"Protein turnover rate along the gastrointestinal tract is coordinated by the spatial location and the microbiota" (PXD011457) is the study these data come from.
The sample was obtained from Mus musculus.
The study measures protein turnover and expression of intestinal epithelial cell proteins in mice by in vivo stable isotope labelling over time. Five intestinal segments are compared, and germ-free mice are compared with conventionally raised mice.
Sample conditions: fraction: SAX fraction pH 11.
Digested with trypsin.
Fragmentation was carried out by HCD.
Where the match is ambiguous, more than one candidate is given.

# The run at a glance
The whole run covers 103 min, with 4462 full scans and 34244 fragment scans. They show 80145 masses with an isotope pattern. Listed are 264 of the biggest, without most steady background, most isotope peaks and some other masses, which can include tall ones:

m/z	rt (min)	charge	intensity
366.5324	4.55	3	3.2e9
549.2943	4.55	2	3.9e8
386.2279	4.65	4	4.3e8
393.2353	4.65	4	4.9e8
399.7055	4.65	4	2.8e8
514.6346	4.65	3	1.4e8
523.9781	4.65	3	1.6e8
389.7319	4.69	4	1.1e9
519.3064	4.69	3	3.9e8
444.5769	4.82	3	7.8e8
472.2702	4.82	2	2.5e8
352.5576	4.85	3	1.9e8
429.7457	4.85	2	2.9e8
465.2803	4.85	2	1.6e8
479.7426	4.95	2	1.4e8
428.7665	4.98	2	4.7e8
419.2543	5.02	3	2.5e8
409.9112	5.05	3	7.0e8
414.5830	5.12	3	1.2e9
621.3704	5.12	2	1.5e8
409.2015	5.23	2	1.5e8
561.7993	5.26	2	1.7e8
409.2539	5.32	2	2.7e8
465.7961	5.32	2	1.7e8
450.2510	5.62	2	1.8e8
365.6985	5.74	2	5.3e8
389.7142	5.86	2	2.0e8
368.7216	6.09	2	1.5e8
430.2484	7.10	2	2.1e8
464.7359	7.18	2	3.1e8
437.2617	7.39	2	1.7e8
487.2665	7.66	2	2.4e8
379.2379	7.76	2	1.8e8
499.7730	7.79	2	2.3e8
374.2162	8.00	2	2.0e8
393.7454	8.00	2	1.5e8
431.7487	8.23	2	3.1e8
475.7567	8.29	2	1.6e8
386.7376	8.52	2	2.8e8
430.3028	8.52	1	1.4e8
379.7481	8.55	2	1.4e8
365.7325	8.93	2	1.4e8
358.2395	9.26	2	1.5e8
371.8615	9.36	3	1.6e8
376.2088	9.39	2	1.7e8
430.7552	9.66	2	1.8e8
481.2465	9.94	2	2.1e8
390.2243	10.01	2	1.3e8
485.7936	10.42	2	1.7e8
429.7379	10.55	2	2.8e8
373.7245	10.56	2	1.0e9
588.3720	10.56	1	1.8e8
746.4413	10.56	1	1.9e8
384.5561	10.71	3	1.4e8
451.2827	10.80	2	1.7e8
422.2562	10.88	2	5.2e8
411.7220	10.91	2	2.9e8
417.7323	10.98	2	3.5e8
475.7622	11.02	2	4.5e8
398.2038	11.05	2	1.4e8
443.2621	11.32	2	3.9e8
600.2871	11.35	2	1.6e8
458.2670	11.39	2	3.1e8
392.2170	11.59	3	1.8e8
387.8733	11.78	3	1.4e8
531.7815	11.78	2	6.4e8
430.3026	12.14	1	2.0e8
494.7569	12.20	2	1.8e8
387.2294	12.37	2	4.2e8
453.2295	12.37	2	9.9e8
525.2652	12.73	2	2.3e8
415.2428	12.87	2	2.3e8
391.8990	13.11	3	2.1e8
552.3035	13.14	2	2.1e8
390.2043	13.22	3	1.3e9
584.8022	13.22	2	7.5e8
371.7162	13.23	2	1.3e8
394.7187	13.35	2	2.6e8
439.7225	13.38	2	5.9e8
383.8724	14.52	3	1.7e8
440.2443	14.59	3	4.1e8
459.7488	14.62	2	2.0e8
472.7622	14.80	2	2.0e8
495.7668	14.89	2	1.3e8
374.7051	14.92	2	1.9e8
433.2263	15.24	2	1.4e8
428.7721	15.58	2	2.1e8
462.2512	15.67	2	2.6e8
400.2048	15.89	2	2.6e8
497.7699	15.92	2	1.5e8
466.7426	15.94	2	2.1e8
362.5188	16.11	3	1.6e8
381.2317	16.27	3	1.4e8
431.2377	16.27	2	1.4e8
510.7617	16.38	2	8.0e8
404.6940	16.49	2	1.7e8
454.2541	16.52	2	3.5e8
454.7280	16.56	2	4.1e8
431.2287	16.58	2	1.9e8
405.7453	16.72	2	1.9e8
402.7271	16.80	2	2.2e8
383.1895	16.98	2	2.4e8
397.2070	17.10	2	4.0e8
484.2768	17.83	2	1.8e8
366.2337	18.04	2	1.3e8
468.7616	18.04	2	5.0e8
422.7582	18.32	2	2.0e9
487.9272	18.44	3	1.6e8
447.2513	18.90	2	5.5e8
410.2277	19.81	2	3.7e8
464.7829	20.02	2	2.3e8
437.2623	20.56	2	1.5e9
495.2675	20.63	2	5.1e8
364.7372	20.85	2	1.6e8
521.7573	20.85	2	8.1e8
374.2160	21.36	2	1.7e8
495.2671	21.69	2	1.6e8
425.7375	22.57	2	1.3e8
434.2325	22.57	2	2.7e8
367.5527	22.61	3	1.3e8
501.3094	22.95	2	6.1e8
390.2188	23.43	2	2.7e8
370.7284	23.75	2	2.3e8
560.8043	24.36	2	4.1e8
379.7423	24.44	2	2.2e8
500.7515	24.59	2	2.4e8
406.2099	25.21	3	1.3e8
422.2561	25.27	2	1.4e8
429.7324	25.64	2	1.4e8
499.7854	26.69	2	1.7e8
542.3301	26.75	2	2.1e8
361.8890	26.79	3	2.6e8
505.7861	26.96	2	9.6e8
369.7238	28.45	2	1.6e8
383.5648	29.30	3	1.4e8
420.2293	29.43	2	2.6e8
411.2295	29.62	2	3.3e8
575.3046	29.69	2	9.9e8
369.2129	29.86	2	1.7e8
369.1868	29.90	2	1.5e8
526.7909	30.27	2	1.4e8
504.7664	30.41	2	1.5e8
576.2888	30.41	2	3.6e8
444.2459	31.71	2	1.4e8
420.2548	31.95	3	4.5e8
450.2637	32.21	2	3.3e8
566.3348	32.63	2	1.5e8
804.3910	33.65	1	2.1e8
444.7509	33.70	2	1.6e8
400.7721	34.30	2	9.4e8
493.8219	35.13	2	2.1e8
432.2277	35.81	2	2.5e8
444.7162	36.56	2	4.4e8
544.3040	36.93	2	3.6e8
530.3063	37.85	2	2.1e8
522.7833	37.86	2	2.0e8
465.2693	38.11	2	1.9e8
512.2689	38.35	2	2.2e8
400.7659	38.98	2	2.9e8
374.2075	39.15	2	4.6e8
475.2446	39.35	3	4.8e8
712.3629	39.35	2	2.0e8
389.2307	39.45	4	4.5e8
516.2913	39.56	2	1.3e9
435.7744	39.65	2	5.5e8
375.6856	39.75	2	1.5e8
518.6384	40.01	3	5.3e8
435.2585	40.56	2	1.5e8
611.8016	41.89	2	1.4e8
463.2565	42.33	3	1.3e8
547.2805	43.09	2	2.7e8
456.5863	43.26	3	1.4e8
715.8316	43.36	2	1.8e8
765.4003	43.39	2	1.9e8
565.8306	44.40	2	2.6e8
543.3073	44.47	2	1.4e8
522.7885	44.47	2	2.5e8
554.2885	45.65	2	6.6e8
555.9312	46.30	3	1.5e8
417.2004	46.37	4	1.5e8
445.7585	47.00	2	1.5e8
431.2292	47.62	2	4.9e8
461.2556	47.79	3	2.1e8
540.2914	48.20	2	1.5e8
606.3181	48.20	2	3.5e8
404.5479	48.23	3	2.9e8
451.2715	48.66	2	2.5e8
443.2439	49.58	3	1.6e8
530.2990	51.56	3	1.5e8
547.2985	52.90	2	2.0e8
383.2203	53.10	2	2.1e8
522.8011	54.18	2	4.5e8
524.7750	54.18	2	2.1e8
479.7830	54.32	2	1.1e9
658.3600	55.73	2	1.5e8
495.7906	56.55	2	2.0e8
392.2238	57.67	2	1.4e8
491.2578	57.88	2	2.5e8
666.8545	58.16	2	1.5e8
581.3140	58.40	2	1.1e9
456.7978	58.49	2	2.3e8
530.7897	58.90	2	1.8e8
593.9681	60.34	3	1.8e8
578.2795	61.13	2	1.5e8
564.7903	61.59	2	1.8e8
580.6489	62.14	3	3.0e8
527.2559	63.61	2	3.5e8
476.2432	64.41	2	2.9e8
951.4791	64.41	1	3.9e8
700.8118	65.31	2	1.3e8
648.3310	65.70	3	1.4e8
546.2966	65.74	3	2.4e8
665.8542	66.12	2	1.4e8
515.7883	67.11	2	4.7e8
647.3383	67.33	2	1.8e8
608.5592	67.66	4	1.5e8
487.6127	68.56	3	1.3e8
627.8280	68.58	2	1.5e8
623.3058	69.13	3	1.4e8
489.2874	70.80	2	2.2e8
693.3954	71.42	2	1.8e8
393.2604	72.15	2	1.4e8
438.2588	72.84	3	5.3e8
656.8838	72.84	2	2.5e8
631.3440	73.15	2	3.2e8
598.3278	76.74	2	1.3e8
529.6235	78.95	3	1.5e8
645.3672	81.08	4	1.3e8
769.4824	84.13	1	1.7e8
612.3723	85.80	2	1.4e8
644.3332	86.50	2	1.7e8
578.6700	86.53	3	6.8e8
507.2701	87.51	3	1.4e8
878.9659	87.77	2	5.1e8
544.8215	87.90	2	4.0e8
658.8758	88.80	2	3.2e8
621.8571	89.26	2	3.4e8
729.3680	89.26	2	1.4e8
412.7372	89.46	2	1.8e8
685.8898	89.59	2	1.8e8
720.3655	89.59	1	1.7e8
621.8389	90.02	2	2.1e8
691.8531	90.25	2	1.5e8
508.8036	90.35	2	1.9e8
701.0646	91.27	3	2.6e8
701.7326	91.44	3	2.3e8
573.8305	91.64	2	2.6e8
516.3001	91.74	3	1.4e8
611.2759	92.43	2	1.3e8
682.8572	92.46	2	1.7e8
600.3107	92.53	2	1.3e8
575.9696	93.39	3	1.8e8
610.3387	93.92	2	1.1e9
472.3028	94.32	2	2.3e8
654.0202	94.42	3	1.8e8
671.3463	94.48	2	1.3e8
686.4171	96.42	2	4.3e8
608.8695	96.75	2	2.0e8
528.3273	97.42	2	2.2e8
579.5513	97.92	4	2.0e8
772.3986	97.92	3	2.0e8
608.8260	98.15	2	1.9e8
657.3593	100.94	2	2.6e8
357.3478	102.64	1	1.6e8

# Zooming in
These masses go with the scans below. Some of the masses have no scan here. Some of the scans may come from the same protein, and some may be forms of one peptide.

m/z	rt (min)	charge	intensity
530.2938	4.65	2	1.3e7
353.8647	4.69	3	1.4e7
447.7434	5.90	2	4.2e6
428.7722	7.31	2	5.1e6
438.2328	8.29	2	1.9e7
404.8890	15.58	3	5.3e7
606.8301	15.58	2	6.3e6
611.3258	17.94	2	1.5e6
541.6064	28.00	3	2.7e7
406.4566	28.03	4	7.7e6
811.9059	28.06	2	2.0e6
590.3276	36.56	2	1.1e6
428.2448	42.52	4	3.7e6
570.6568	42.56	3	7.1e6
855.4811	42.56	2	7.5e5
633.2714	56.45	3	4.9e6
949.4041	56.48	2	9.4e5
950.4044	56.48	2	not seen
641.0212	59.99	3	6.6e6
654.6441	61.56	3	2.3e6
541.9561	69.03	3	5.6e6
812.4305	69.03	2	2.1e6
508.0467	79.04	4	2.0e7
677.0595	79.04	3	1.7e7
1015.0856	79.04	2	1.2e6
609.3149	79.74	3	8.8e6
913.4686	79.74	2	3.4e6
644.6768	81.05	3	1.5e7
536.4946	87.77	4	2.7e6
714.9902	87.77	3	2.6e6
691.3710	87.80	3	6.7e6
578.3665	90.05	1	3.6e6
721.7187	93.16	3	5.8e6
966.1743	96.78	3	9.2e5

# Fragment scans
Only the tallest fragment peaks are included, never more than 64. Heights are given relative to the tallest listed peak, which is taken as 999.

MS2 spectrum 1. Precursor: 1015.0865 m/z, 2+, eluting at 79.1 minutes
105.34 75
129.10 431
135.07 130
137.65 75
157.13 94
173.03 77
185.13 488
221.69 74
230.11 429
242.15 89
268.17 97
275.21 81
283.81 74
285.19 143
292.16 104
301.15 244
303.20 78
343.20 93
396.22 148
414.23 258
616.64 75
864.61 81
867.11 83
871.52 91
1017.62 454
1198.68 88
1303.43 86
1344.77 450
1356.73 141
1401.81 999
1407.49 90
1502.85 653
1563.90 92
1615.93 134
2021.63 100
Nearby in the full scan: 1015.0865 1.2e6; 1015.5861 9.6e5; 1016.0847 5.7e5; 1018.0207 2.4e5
Marked peaks: 275.21 (y_2), 1017.62 (y_8), 1344.77 (y_11), 1401.81 (y_12), 1502.85 (y_13), 1615.93 (y_14), 185.13 (b_2), 414.23 (b_4), 129.10 (y_1-H2O), 268.17 (b_3-H2O), 396.22 (b_4-H2O), 157.13 (a_2), 230.11 (TQ internal), 242.15 (QL internal), 292.16 (YK internal), 301.15 (ATQ internal), 343.20 (TQL internal)
Proposed peptide: LATQLTGPVMPIRNVYKK
Estimated confidence: highly likely, 90%
Close rivals: none in contention

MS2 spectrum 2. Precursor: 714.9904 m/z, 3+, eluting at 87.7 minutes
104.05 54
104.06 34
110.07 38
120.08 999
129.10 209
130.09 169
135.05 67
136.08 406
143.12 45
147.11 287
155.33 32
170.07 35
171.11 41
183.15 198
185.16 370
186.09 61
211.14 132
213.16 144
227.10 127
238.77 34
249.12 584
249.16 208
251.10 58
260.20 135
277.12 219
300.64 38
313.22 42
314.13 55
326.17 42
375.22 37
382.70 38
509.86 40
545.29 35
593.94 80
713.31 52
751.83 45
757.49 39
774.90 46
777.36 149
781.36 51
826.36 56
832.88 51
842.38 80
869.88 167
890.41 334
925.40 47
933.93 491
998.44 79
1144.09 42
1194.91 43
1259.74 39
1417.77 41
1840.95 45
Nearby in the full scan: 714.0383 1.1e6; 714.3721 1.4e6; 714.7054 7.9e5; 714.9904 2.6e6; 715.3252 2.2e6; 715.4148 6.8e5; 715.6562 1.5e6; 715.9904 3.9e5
Marked peaks: 147.11 (y_1), 777.36 (y_13^2), 890.41 (y_15^2), 593.94 (y_15^3), 933.93 (y_16^2), 998.44 (y_17^2), 277.12 (b_2), 129.10 (y_1-H2O), 130.09 (y_1-NH3), 832.88 (y_14-H2O^2), 925.40 (y_16-NH3^2), 249.12 (a_2), 143.12 (VA-CO internal), 171.11 (VA internal), 227.10 (PE internal), 314.13 (ESP internal), 326.17 (PEV internal), 104.05 (immonium M), 120.08 (immonium F)
Proposed peptide: FESPEVAERAC(cam)RMMNGMK
Estimated confidence: highly likely, 90%
Close rivals: none in contention

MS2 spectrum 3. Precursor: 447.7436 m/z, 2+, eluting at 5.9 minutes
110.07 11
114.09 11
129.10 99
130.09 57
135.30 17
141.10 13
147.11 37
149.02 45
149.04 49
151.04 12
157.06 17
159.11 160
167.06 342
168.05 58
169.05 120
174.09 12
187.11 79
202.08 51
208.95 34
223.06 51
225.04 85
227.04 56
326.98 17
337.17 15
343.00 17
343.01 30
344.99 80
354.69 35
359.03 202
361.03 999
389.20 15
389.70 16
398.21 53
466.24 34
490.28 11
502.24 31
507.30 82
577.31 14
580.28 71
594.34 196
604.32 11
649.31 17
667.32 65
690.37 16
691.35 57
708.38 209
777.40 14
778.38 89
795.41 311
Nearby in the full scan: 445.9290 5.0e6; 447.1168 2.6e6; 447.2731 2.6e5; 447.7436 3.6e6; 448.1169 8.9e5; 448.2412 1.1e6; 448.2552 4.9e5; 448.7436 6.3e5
Marked peaks: 147.11 (y_1), 507.30 (y_4), 594.34 (y_5), 708.38 (y_6), 354.69 (y_6^2), 795.41 (y_7), 398.21 (y_7^2), 187.11 (b_2), 129.10 (y_1-H2O), 130.09 (y_1-NH3), 490.28 (y_4-NH3), 577.31 (y_5-NH3), 690.37 (y_6-H2O), 691.35 (y_6-NH3), 777.40 (y_7-H2O), 778.38 (y_7-NH3), 389.20 (y_7-H2O^2), 389.70 (y_7-NH3^2), 159.11 (a_2)
Proposed peptide: VSNSGRFK
Estimated confidence: almost certain, 99%
Close rivals: none in contention

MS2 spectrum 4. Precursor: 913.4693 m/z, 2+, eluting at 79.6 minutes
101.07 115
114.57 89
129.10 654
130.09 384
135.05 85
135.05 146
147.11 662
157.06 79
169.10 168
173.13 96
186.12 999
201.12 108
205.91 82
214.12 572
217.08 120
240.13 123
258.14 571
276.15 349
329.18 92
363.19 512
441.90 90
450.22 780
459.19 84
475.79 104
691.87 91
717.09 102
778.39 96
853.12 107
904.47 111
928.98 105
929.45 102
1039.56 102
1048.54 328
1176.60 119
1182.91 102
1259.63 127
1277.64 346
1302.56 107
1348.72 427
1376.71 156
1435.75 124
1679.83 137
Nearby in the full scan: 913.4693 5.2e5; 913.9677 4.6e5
Marked peaks: 147.11 (y_1), 276.15 (y_2), 363.19 (y_3), 450.22 (y_4), 778.39 (y_7), 214.12 (b_2), 1048.54 (b_9), 1176.60 (b_10), 1277.64 (b_11), 1376.71 (b_12), 1679.83 (b_15), 129.10 (y_1-H2O), 130.09 (y_1-NH3), 258.14 (y_2-H2O), 1259.63 (b_11-H2O), 186.12 (a_2), 1348.72 (a_12), 904.47 (precursor-H2O^2), 173.13 (TV-CO internal), 201.12 (TV internal), 217.08 (ES internal), 329.18 (QTV internal), 101.07 (immonium Q)
Proposed peptide: NVESTRTFLQTVSSEK
Estimated confidence: almost certain, 99%
Close rivals: none in contention

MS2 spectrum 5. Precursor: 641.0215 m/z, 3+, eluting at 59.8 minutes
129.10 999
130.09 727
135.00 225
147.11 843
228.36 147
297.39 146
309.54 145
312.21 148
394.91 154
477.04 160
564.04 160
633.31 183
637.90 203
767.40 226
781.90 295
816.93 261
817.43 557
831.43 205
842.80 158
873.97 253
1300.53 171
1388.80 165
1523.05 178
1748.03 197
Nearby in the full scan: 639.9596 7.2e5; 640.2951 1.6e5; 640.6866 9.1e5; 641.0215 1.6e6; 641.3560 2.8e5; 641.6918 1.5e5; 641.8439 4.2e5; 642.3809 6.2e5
Marked peaks: none made
Proposed peptide: unknown

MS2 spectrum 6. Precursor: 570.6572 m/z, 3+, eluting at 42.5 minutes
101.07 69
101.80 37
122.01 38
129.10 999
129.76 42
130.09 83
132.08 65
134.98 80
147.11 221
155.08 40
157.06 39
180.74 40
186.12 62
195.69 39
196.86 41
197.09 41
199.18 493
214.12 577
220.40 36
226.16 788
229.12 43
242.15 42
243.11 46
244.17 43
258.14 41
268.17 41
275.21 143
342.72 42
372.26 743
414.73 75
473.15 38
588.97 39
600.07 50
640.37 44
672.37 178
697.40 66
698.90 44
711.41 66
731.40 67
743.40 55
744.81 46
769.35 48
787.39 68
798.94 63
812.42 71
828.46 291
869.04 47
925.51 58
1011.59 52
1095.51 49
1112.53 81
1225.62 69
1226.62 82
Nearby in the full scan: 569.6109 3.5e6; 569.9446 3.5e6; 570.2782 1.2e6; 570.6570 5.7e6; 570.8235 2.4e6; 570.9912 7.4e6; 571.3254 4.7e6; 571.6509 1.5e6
Marked peaks: 147.11 (y_1), 275.21 (y_2), 372.26 (y_3), 672.37 (y_6), 787.39 (y_7), 798.94 (y_14^2), 640.37 (b_5), 711.41 (b_6), 129.10 (y_1-H2O), 130.09 (y_1-NH3), 199.18 (a_2), 101.07 (immonium Q)
Proposed peptide: ILQERAVLDANDPKK
Estimated confidence: almost certain, 99%
Close rivals: none in contention

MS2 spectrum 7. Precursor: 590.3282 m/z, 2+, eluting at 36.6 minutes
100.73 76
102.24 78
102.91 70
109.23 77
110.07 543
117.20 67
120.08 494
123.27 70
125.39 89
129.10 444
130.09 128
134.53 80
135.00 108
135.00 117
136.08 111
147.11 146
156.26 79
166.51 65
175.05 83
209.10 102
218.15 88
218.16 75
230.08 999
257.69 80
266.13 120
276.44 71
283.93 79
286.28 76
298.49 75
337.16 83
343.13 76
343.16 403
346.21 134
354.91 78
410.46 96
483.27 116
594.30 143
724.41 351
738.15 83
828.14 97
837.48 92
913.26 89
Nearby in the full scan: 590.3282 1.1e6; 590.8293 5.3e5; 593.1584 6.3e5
Marked peaks: 147.11 (y_1), 218.15 (y_2), 346.21 (y_4), 483.27 (y_5), 724.41 (y_7), 230.08 (b_2), 343.16 (b_3), 129.10 (y_1-H2O), 130.09 (y_1-NH3), 594.30 (y_6-NH3), 209.10 (HA internal), 266.13 (QH internal), 337.16 (QHA internal), 110.07 (immonium H)
Proposed peptide: DNLLIQHAGAK
Estimated confidence: almost certain, 99%
Close rivals: none in contention

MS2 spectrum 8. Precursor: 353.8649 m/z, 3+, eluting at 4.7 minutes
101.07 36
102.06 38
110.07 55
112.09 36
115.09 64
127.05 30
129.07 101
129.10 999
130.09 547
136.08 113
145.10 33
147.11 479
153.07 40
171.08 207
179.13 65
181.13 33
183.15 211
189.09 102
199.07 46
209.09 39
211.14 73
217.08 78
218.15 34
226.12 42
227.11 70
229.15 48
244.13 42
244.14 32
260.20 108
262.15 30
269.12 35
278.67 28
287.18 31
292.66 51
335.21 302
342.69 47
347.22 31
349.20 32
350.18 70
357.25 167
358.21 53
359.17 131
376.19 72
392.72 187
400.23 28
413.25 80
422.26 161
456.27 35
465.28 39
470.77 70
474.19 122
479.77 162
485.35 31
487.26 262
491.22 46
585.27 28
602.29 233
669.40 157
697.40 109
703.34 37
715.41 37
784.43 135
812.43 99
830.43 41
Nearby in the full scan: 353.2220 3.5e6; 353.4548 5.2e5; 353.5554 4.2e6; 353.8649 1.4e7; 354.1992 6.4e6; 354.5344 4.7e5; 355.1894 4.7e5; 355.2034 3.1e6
Marked peaks: 147.11 (y_1), 260.20 (y_2), 357.25 (y_3), 179.13 (y_3^2), 485.35 (y_4), 422.26 (y_7^2), 479.77 (y_8^2), 217.08 (b_2), 703.34 (b_6), 129.10 (y_1-H2O), 130.09 (y_1-NH3), 413.25 (y_7-H2O^2), 470.77 (y_8-H2O^2), 199.07 (b_2-H2O), 189.09 (a_2), 359.17 (DSR internal), 400.23 (RDK internal), 474.19 (DSRD internal), 487.26 (SRDK internal), 112.09 (immonium R-NH3)
Proposed peptide: TDSRDKPLK
Estimated confidence: almost certain, 99%
Close rivals: none in contention

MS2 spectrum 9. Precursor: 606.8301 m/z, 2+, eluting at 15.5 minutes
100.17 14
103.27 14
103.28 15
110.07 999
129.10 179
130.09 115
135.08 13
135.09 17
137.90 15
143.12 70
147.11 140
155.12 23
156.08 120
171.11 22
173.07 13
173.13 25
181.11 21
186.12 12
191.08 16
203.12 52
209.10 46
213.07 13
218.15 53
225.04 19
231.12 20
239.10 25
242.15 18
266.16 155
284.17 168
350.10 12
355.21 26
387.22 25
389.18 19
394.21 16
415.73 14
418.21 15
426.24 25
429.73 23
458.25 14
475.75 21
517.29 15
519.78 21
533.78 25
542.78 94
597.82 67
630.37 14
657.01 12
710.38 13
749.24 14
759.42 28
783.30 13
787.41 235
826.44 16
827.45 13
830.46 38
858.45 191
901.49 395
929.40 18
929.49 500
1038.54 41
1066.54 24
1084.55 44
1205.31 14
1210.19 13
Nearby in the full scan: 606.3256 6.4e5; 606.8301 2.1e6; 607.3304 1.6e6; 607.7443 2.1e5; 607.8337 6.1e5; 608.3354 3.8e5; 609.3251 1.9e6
Marked peaks: 147.11 (y_1), 284.17 (y_2), 355.21 (y_3), 426.24 (y_4), 826.44 (y_8), 231.12 (b_2), 387.22 (b_3), 787.41 (b_7), 394.21 (b_7^2), 858.45 (b_8), 429.73 (b_8^2), 929.49 (b_9), 1066.54 (b_10), 533.78 (b_10^2), 129.10 (y_1-H2O), 130.09 (y_1-NH3), 266.16 (y_2-H2O), 203.12 (a_2), 759.42 (a_7), 830.46 (a_8), 901.49 (a_9), 597.82 (precursor-H2O^2), 181.11 (AH-CO internal), 209.10 (AH internal), 110.07 (immonium H)
Proposed peptide: VMRSALEAAHK
Estimated confidence: almost certain, 99%
Close rivals: none in contention

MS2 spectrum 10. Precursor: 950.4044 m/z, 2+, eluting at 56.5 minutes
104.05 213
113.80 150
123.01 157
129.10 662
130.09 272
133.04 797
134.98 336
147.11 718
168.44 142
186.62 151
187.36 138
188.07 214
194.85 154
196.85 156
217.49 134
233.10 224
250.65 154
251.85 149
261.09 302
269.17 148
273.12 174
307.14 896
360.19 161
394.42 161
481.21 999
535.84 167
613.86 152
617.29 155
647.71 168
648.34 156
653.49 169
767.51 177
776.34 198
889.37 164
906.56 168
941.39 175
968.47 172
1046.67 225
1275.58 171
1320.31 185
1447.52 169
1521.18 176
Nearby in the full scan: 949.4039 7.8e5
Marked peaks: 147.11 (y_1), 307.14 (y_2), 481.21 (y_4), 261.09 (b_2), 889.37 (b_8), 129.10 (y_1-H2O), 130.09 (y_1-NH3), 233.10 (a_2), 104.05 (immonium M), 133.04 (immonium C(cam))
Proposed peptide: MEGSC(cam)PARWNIDSSC(cam)K as its M+2 isotope
Estimated confidence: more likely than not, 70%
Close rivals: none in contention

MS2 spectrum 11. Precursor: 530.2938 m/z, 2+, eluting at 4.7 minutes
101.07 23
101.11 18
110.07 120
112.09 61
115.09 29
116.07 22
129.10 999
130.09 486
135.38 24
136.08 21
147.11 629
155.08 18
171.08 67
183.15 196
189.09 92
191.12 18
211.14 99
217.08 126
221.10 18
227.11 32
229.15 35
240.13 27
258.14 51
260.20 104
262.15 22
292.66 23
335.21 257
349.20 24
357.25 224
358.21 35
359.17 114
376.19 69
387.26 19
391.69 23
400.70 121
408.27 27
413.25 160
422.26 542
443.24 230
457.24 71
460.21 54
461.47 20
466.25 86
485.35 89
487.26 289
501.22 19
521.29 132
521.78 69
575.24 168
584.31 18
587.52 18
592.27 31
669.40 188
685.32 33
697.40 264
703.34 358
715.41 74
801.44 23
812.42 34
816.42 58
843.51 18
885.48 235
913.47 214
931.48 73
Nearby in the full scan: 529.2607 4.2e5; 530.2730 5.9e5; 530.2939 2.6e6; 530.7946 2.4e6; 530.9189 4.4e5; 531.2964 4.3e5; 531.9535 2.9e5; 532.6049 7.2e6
The same neutral mass as scan 8, at another charge and at about the same time. Recurring here: that scan's b_2, b_6, y_1, y_2, y_3, y_4 and y_7^2.
Marked peaks: 147.11 (y_1), 260.20 (y_2), 357.25 (y_3), 485.35 (y_4), 843.51 (y_7), 422.26 (y_7^2), 217.08 (b_2), 460.21 (b_4), 575.24 (b_5), 703.34 (b_6), 400.70 (b_7^2), 913.47 (b_8), 457.24 (b_8^2), 129.10 (y_1-H2O), 130.09 (y_1-NH3), 413.25 (y_7-H2O^2), 685.32 (b_6-H2O), 391.69 (b_7-H2O^2), 189.09 (a_2), 885.48 (a_8), 521.29 (precursor-H2O^2), 521.78 (precursor-NH3^2), 183.15 (PL-CO internal), 211.14 (PL internal), 359.17 (DSR internal), 487.26 (SRDK internal), 101.11 (immonium K), 112.09 (immonium R-NH3)
Proposed peptide: TDSRDKPLK
Estimated confidence: almost certain, 99%
Close rivals: none in contention

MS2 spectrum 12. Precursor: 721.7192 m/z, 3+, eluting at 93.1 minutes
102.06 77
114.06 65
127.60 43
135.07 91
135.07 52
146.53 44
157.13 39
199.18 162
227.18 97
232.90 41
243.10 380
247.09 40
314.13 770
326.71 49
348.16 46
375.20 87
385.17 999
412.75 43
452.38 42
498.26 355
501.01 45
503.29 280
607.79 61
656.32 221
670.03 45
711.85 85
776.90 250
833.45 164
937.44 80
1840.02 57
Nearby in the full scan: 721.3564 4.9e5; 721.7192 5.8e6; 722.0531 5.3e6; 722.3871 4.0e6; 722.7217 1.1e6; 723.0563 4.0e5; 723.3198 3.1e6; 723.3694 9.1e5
Marked peaks: 503.29 (y_4), 776.90 (y_14^2), 833.45 (y_15^2), 114.06 (b_1), 243.10 (b_2), 314.13 (b_3), 385.17 (b_4), 498.26 (b_5), 711.85 (y_13-NH3^2), 199.18 (LL-CO internal), 227.18 (LL internal), 102.06 (immonium E)
Proposed peptide: (ac)-AEAALLLPPEAAAERDAREK
Estimated confidence: highly likely, 90%
Close rivals: none in contention

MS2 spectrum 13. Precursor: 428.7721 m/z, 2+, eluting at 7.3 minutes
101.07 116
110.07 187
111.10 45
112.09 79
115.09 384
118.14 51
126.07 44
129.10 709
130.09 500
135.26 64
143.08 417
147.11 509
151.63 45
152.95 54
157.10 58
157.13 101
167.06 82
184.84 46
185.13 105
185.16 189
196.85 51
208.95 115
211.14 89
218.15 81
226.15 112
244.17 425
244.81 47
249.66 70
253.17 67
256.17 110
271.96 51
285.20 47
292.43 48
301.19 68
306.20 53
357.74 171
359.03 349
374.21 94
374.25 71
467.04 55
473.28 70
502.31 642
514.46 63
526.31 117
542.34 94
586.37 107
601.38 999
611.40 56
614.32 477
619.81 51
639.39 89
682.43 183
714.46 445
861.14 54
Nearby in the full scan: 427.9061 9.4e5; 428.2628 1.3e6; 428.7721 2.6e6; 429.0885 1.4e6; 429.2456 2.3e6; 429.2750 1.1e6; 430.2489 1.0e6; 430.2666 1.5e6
Marked peaks: 147.11 (y_1), 218.15 (y_2), 374.25 (y_3), 502.31 (y_4), 601.38 (y_5), 301.19 (y_5^2), 714.46 (y_6), 357.74 (y_6^2), 143.08 (b_2), 256.17 (b_3), 639.39 (b_6), 129.10 (y_1-H2O), 130.09 (y_1-NH3), 115.09 (a_2), 611.40 (a_6), 157.13 (AL-CO internal), 185.13 (AL internal), 101.07 (immonium Q), 112.09 (immonium R-NH3)
Proposed peptide: AALVQRAK
Estimated confidence: almost certain, 99%
Close rivals: none in contention

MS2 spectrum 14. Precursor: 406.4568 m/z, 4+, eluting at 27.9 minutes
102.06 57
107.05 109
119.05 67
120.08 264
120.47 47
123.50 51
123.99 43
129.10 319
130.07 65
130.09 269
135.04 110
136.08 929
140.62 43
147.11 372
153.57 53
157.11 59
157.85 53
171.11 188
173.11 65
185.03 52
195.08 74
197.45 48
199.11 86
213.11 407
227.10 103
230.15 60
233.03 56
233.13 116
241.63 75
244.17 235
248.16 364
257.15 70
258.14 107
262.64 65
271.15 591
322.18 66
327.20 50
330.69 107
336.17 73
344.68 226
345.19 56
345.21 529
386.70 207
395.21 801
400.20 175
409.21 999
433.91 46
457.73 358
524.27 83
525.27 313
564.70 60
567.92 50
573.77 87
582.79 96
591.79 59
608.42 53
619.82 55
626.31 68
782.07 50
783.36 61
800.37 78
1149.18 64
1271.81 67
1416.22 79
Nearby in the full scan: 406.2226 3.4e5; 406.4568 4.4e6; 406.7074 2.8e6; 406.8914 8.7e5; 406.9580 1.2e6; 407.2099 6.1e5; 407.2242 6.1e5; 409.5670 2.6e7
Marked peaks: 147.11 (y_1), 248.16 (y_2), 345.21 (y_3), 173.11 (y_3^2), 271.15 (b_3), 344.68 (b_6^2), 409.21 (b_7^2), 457.73 (b_8^2), 582.79 (b_10^2), 129.10 (y_1-H2O), 130.09 (y_1-NH3), 230.15 (y_2-H2O), 327.20 (y_3-H2O), 524.27 (b_5-NH3), 262.64 (b_5-NH3^2), 336.17 (b_6-NH3^2), 800.37 (b_7-NH3), 400.20 (b_7-H2O^2), 573.77 (b_10-H2O^2), 171.11 (PT-CO internal), 199.11 (PT internal), 227.10 (EP internal), 102.06 (immonium E), 120.08 (immonium F), 136.08 (immonium Y)
Proposed peptide: RGGNRFEPYSNPTK
Estimated confidence: almost certain, 99%
Close rivals: none in contention

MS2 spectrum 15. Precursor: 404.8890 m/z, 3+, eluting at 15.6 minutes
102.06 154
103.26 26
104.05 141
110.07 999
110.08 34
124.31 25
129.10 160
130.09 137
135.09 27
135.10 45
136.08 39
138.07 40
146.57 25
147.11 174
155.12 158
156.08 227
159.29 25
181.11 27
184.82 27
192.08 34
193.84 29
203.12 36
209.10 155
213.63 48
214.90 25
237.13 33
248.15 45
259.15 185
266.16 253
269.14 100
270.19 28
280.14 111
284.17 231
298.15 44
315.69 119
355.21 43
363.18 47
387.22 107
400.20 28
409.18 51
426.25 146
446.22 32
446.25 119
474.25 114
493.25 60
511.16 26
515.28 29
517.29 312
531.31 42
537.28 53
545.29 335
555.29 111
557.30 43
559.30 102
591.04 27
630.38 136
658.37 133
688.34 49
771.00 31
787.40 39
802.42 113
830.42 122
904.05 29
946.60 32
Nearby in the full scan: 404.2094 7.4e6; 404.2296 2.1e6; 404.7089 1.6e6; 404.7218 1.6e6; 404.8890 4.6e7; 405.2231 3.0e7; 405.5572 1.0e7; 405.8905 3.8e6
The same neutral mass as scan 9, at another charge and at about the same time. Recurring here: that scan's b_3, y_1, y_2, y_3 and y_4.
Marked peaks: 147.11 (y_1), 284.17 (y_2), 355.21 (y_3), 426.25 (y_4), 213.63 (y_4^2), 555.29 (y_5), 557.30 (y_10^2), 387.22 (b_3), 474.25 (b_4), 545.29 (b_5), 658.37 (b_6), 129.10 (y_1-H2O), 130.09 (y_1-NH3), 266.16 (y_2-H2O), 537.28 (y_5-H2O), 269.14 (y_5-H2O^2), 203.12 (a_2), 446.25 (a_4), 517.29 (a_5), 630.38 (a_6), 181.11 (AH-CO internal), 209.10 (AH internal), 280.14 (AAH internal), 409.18 (EAAH internal), 446.22 (MRSA internal), 102.06 (immonium E), 104.05 (immonium M), 110.07 (immonium H)
Proposed peptide: VMRSALEAAHK
Estimated confidence: almost certain, 99%
Close rivals: none in contention

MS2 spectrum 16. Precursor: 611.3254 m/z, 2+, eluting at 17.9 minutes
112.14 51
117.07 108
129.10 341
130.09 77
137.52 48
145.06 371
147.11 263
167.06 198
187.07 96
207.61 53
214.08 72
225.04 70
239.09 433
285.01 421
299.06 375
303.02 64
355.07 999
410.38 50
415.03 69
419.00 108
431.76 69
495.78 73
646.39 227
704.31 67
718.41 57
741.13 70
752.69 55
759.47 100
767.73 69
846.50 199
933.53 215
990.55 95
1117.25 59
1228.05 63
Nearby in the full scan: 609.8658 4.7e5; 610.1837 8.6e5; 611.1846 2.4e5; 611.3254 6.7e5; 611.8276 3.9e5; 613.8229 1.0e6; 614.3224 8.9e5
Marked peaks: 147.11 (y_1), 646.39 (y_5), 759.47 (y_6), 846.50 (y_7), 933.53 (y_8), 990.55 (y_9), 495.78 (y_9^2), 145.06 (b_2), 129.10 (y_1-H2O), 130.09 (y_1-NH3), 214.08 (b_3-H2O), 117.07 (a_2)
Proposed peptide: SGSGSSILRTEK
Estimated confidence: almost certain, 99%
Close rivals: none in contention

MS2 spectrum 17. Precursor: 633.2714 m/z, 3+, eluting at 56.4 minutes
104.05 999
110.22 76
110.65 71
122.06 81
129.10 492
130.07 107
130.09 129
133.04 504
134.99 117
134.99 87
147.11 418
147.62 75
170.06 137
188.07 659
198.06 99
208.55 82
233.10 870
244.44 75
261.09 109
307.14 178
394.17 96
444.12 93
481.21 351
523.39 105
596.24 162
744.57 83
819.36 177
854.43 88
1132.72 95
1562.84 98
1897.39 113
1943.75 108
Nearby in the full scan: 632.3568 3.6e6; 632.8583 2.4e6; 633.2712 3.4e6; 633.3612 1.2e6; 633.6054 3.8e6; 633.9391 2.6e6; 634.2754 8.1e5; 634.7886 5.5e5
Marked peaks: 147.11 (y_1), 307.14 (y_2), 394.17 (y_3), 481.21 (y_4), 596.24 (y_5), 819.36 (y_14^2), 261.09 (b_2), 129.10 (y_1-H2O), 130.09 (y_1-NH3), 233.10 (a_2), 104.05 (immonium M), 133.04 (immonium C(cam))
Proposed peptide: MEGSC(cam)PARWNIDSSC(cam)K
Estimated confidence: highly likely, 90%
Close rivals: none in contention

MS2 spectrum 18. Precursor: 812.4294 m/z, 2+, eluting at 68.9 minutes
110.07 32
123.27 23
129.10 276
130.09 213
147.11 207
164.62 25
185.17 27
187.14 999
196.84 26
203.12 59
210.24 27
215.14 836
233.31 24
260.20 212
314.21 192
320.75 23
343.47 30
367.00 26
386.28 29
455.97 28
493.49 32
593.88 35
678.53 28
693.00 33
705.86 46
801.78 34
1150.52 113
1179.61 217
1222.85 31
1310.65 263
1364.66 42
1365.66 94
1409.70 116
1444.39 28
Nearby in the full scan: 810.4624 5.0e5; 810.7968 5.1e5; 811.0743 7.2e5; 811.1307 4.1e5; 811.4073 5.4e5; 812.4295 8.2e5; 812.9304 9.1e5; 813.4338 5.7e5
Marked peaks: 147.11 (y_1), 260.20 (y_2), 1179.61 (y_11), 1310.65 (y_12), 215.14 (b_2), 314.21 (b_3), 1364.66 (b_13), 129.10 (y_1-H2O), 130.09 (y_1-NH3), 187.14 (a_2)
Proposed peptide: TIVMGASFRNTGEIK
Estimated confidence: highly likely, 90%
Close rivals: none in contention

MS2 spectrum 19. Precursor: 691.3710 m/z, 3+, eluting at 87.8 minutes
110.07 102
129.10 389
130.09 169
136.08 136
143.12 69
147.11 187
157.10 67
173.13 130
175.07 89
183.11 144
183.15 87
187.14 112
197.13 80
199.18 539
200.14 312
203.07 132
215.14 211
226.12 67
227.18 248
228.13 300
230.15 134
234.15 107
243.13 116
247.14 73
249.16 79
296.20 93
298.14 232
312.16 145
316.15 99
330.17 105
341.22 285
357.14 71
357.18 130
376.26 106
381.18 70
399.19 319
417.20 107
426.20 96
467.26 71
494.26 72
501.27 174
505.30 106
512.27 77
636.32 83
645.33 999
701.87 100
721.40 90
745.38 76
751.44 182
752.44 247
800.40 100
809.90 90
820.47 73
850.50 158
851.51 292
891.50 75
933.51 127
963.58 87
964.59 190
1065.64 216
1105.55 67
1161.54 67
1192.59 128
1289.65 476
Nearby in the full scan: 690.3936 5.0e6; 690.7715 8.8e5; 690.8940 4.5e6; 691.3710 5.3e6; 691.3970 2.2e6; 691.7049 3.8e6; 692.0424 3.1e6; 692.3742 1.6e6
Marked peaks: 147.11 (y_1), 234.15 (y_2), 933.51 (y_9), 467.26 (y_9^2), 1105.55 (y_11), 1192.59 (y_12), 1289.65 (y_13), 645.33 (y_13^2), 701.87 (y_14^2), 745.38 (y_15^2), 809.90 (y_16^2), 227.18 (b_2), 341.22 (b_3), 129.10 (y_1-H2O), 130.09 (y_1-NH3), 636.32 (y_13-H2O^2), 199.18 (a_2), 312.16 (LES-H2O internal), 330.17 (LES internal), 357.14 (PSGD internal), 357.18 (NLE internal)
Proposed peptide: LLNLESLPSGDQSRLSGASK
Estimated confidence: almost certain, 99%
Close rivals: none in contention

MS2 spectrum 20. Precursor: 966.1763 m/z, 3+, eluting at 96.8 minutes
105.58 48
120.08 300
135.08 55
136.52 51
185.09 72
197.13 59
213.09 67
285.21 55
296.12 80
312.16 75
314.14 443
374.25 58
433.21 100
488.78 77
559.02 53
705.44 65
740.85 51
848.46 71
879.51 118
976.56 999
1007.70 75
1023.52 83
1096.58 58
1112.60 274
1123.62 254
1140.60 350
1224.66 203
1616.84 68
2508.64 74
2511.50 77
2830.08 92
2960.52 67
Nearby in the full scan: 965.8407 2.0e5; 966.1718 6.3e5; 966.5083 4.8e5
Marked peaks: 374.25 (y_3), 705.44 (y_6), 879.51 (y_8), 976.56 (y_9), 488.78 (y_9^2), 1123.62 (y_10), 1224.66 (y_11), 1140.60 (b_11), 213.09 (b_2-H2O), 312.16 (b_3-H2O), 1023.52 (b_10-H2O), 1112.60 (a_11), 185.09 (PS internal), 197.13 (VP internal), 296.12 (PTD-H2O internal), 314.14 (PTD internal), 433.21 (TFPS internal), 120.08 (immonium F)
Proposed peptide: ETVTQRPGATVPTDFATFPSSAFLRAK as its M+1 isotope
Estimated confidence: highly likely, 90%
Close rivals: none in contention

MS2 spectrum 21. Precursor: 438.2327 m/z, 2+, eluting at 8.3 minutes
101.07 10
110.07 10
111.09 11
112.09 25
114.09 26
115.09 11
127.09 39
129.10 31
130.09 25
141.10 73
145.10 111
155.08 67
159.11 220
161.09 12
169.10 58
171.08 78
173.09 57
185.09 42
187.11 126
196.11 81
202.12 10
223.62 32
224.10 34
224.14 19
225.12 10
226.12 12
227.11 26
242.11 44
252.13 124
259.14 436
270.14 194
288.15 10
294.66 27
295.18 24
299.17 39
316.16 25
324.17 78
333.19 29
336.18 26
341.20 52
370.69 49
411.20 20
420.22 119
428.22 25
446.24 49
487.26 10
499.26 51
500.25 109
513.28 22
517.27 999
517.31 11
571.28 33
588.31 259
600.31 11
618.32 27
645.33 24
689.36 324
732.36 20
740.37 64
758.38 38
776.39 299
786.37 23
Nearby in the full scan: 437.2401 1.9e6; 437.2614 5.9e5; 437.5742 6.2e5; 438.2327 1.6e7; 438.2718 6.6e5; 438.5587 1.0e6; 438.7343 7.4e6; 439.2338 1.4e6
Marked peaks: 333.19 (y_3), 420.22 (y_4), 517.27 (y_5), 259.14 (y_5^2), 588.31 (y_6), 294.66 (y_6^2), 689.36 (y_7), 776.39 (y_8), 187.11 (b_2), 288.15 (b_3), 316.16 (y_3-NH3), 499.26 (y_5-H2O), 500.25 (y_5-NH3), 571.28 (y_6-NH3), 336.18 (y_7-H2O^2), 758.38 (y_8-H2O), 169.10 (b_2-H2O), 270.14 (b_3-H2O), 159.11 (a_2), 145.10 (TA-CO internal), 155.08 (TA-H2O internal), 173.09 (TA internal), 185.09 (PS internal), 341.20 (PSR internal), 428.22 (PSRS internal), 112.09 (immonium R-NH3)
Proposed peptide: VSTAPSRSA
Estimated confidence: almost certain, 99%
Close rivals: none in contention

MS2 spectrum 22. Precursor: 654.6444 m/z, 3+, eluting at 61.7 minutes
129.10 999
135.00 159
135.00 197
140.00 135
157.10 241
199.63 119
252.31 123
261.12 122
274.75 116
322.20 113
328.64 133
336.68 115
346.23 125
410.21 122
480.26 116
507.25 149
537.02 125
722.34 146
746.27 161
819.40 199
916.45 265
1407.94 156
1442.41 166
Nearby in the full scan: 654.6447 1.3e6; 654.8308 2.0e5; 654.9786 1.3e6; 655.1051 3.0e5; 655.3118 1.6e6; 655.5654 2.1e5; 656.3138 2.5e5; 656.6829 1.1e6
Marked peaks: 722.34 (y_6), 819.40 (y_7), 410.21 (y_7^2), 916.45 (y_8), 157.10 (b_2), 129.10 (a_2), 261.12 (PY internal)
Proposed peptide: GVSTVFHC(cam)ASPPPYSNNK
Estimated confidence: about even, 60%
Close rivals: none in contention

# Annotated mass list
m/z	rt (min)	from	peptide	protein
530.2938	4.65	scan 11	TDSRDKPLK	Ppib
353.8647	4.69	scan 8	TDSRDKPLK	Ppib
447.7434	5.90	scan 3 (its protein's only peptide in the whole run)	VSNSGRFK	Prr15l (rests on one peptide)
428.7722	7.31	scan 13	AALVQRAK	Rps6ka4
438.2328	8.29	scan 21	VSTAPSRSA	Muc13
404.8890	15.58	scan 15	VMRSALEAAHK	Adh5
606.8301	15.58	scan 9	VMRSALEAAHK	Adh5
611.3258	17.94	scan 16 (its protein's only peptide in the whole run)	SGSGSSILRTEK	Cobl (rests on one peptide)
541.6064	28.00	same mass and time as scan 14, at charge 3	RGGNRFEPYSNPTK	Hnrnpm
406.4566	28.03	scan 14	RGGNRFEPYSNPTK	Hnrnpm
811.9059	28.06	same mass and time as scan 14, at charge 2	RGGNRFEPYSNPTK	Hnrnpm
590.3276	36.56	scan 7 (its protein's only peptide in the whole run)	DNLLIQHAGAK	Arhgef10l (rests on one peptide)
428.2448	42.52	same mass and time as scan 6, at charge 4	ILQERAVLDANDPKK	Nsdhl
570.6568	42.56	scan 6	ILQERAVLDANDPKK	Nsdhl
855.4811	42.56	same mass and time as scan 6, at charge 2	ILQERAVLDANDPKK	Nsdhl
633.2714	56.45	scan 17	MEGSC(cam)PARWNIDSSC(cam)K	Tfrc
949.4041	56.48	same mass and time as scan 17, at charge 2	MEGSC(cam)PARWNIDSSC(cam)K	Tfrc
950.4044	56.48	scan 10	MEGSC(cam)PARWNIDSSC(cam)K as its M+2 isotope (uncertain)	Tfrc, if the peptide is right
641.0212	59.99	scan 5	unknown	-
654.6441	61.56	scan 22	GVSTVFHC(cam)ASPPPYSNNK (uncertain)	Nsdhl, if the peptide is right
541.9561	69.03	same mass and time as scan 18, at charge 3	TIVMGASFRNTGEIK	Taldo1
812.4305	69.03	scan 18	TIVMGASFRNTGEIK	Taldo1
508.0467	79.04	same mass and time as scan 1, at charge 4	LATQLTGPVMPIRNVYKK	Rpl13
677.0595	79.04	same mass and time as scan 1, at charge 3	LATQLTGPVMPIRNVYKK	Rpl13
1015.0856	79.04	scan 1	LATQLTGPVMPIRNVYKK	Rpl13
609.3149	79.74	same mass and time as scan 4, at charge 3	NVESTRTFLQTVSSEK	Mrpl53
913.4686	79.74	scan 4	NVESTRTFLQTVSSEK	Mrpl53
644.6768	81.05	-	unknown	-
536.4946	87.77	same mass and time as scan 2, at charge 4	FESPEVAERAC(cam)RMMNGMK	Hnrnpm
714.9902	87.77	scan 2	FESPEVAERAC(cam)RMMNGMK	Hnrnpm
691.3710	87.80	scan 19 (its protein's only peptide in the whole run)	LLNLESLPSGDQSRLSGASK	Supv3l1 (rests on one peptide)
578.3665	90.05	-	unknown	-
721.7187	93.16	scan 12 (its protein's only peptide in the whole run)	(ac)-AEAALLLPPEAAAERDAREK	Cog3 (rests on one peptide)
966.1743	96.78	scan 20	ETVTQRPGATVPTDFATFPSSAFLRAK as its M+1 isotope	Dctn1

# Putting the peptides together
- Scans 2 and 14: 2 peptides of Heterogeneous nuclear ribonucleoprotein M (Hnrnpm, Q9D0E1). These scans cover residues 55-68 and 698-715 of its 729 residues.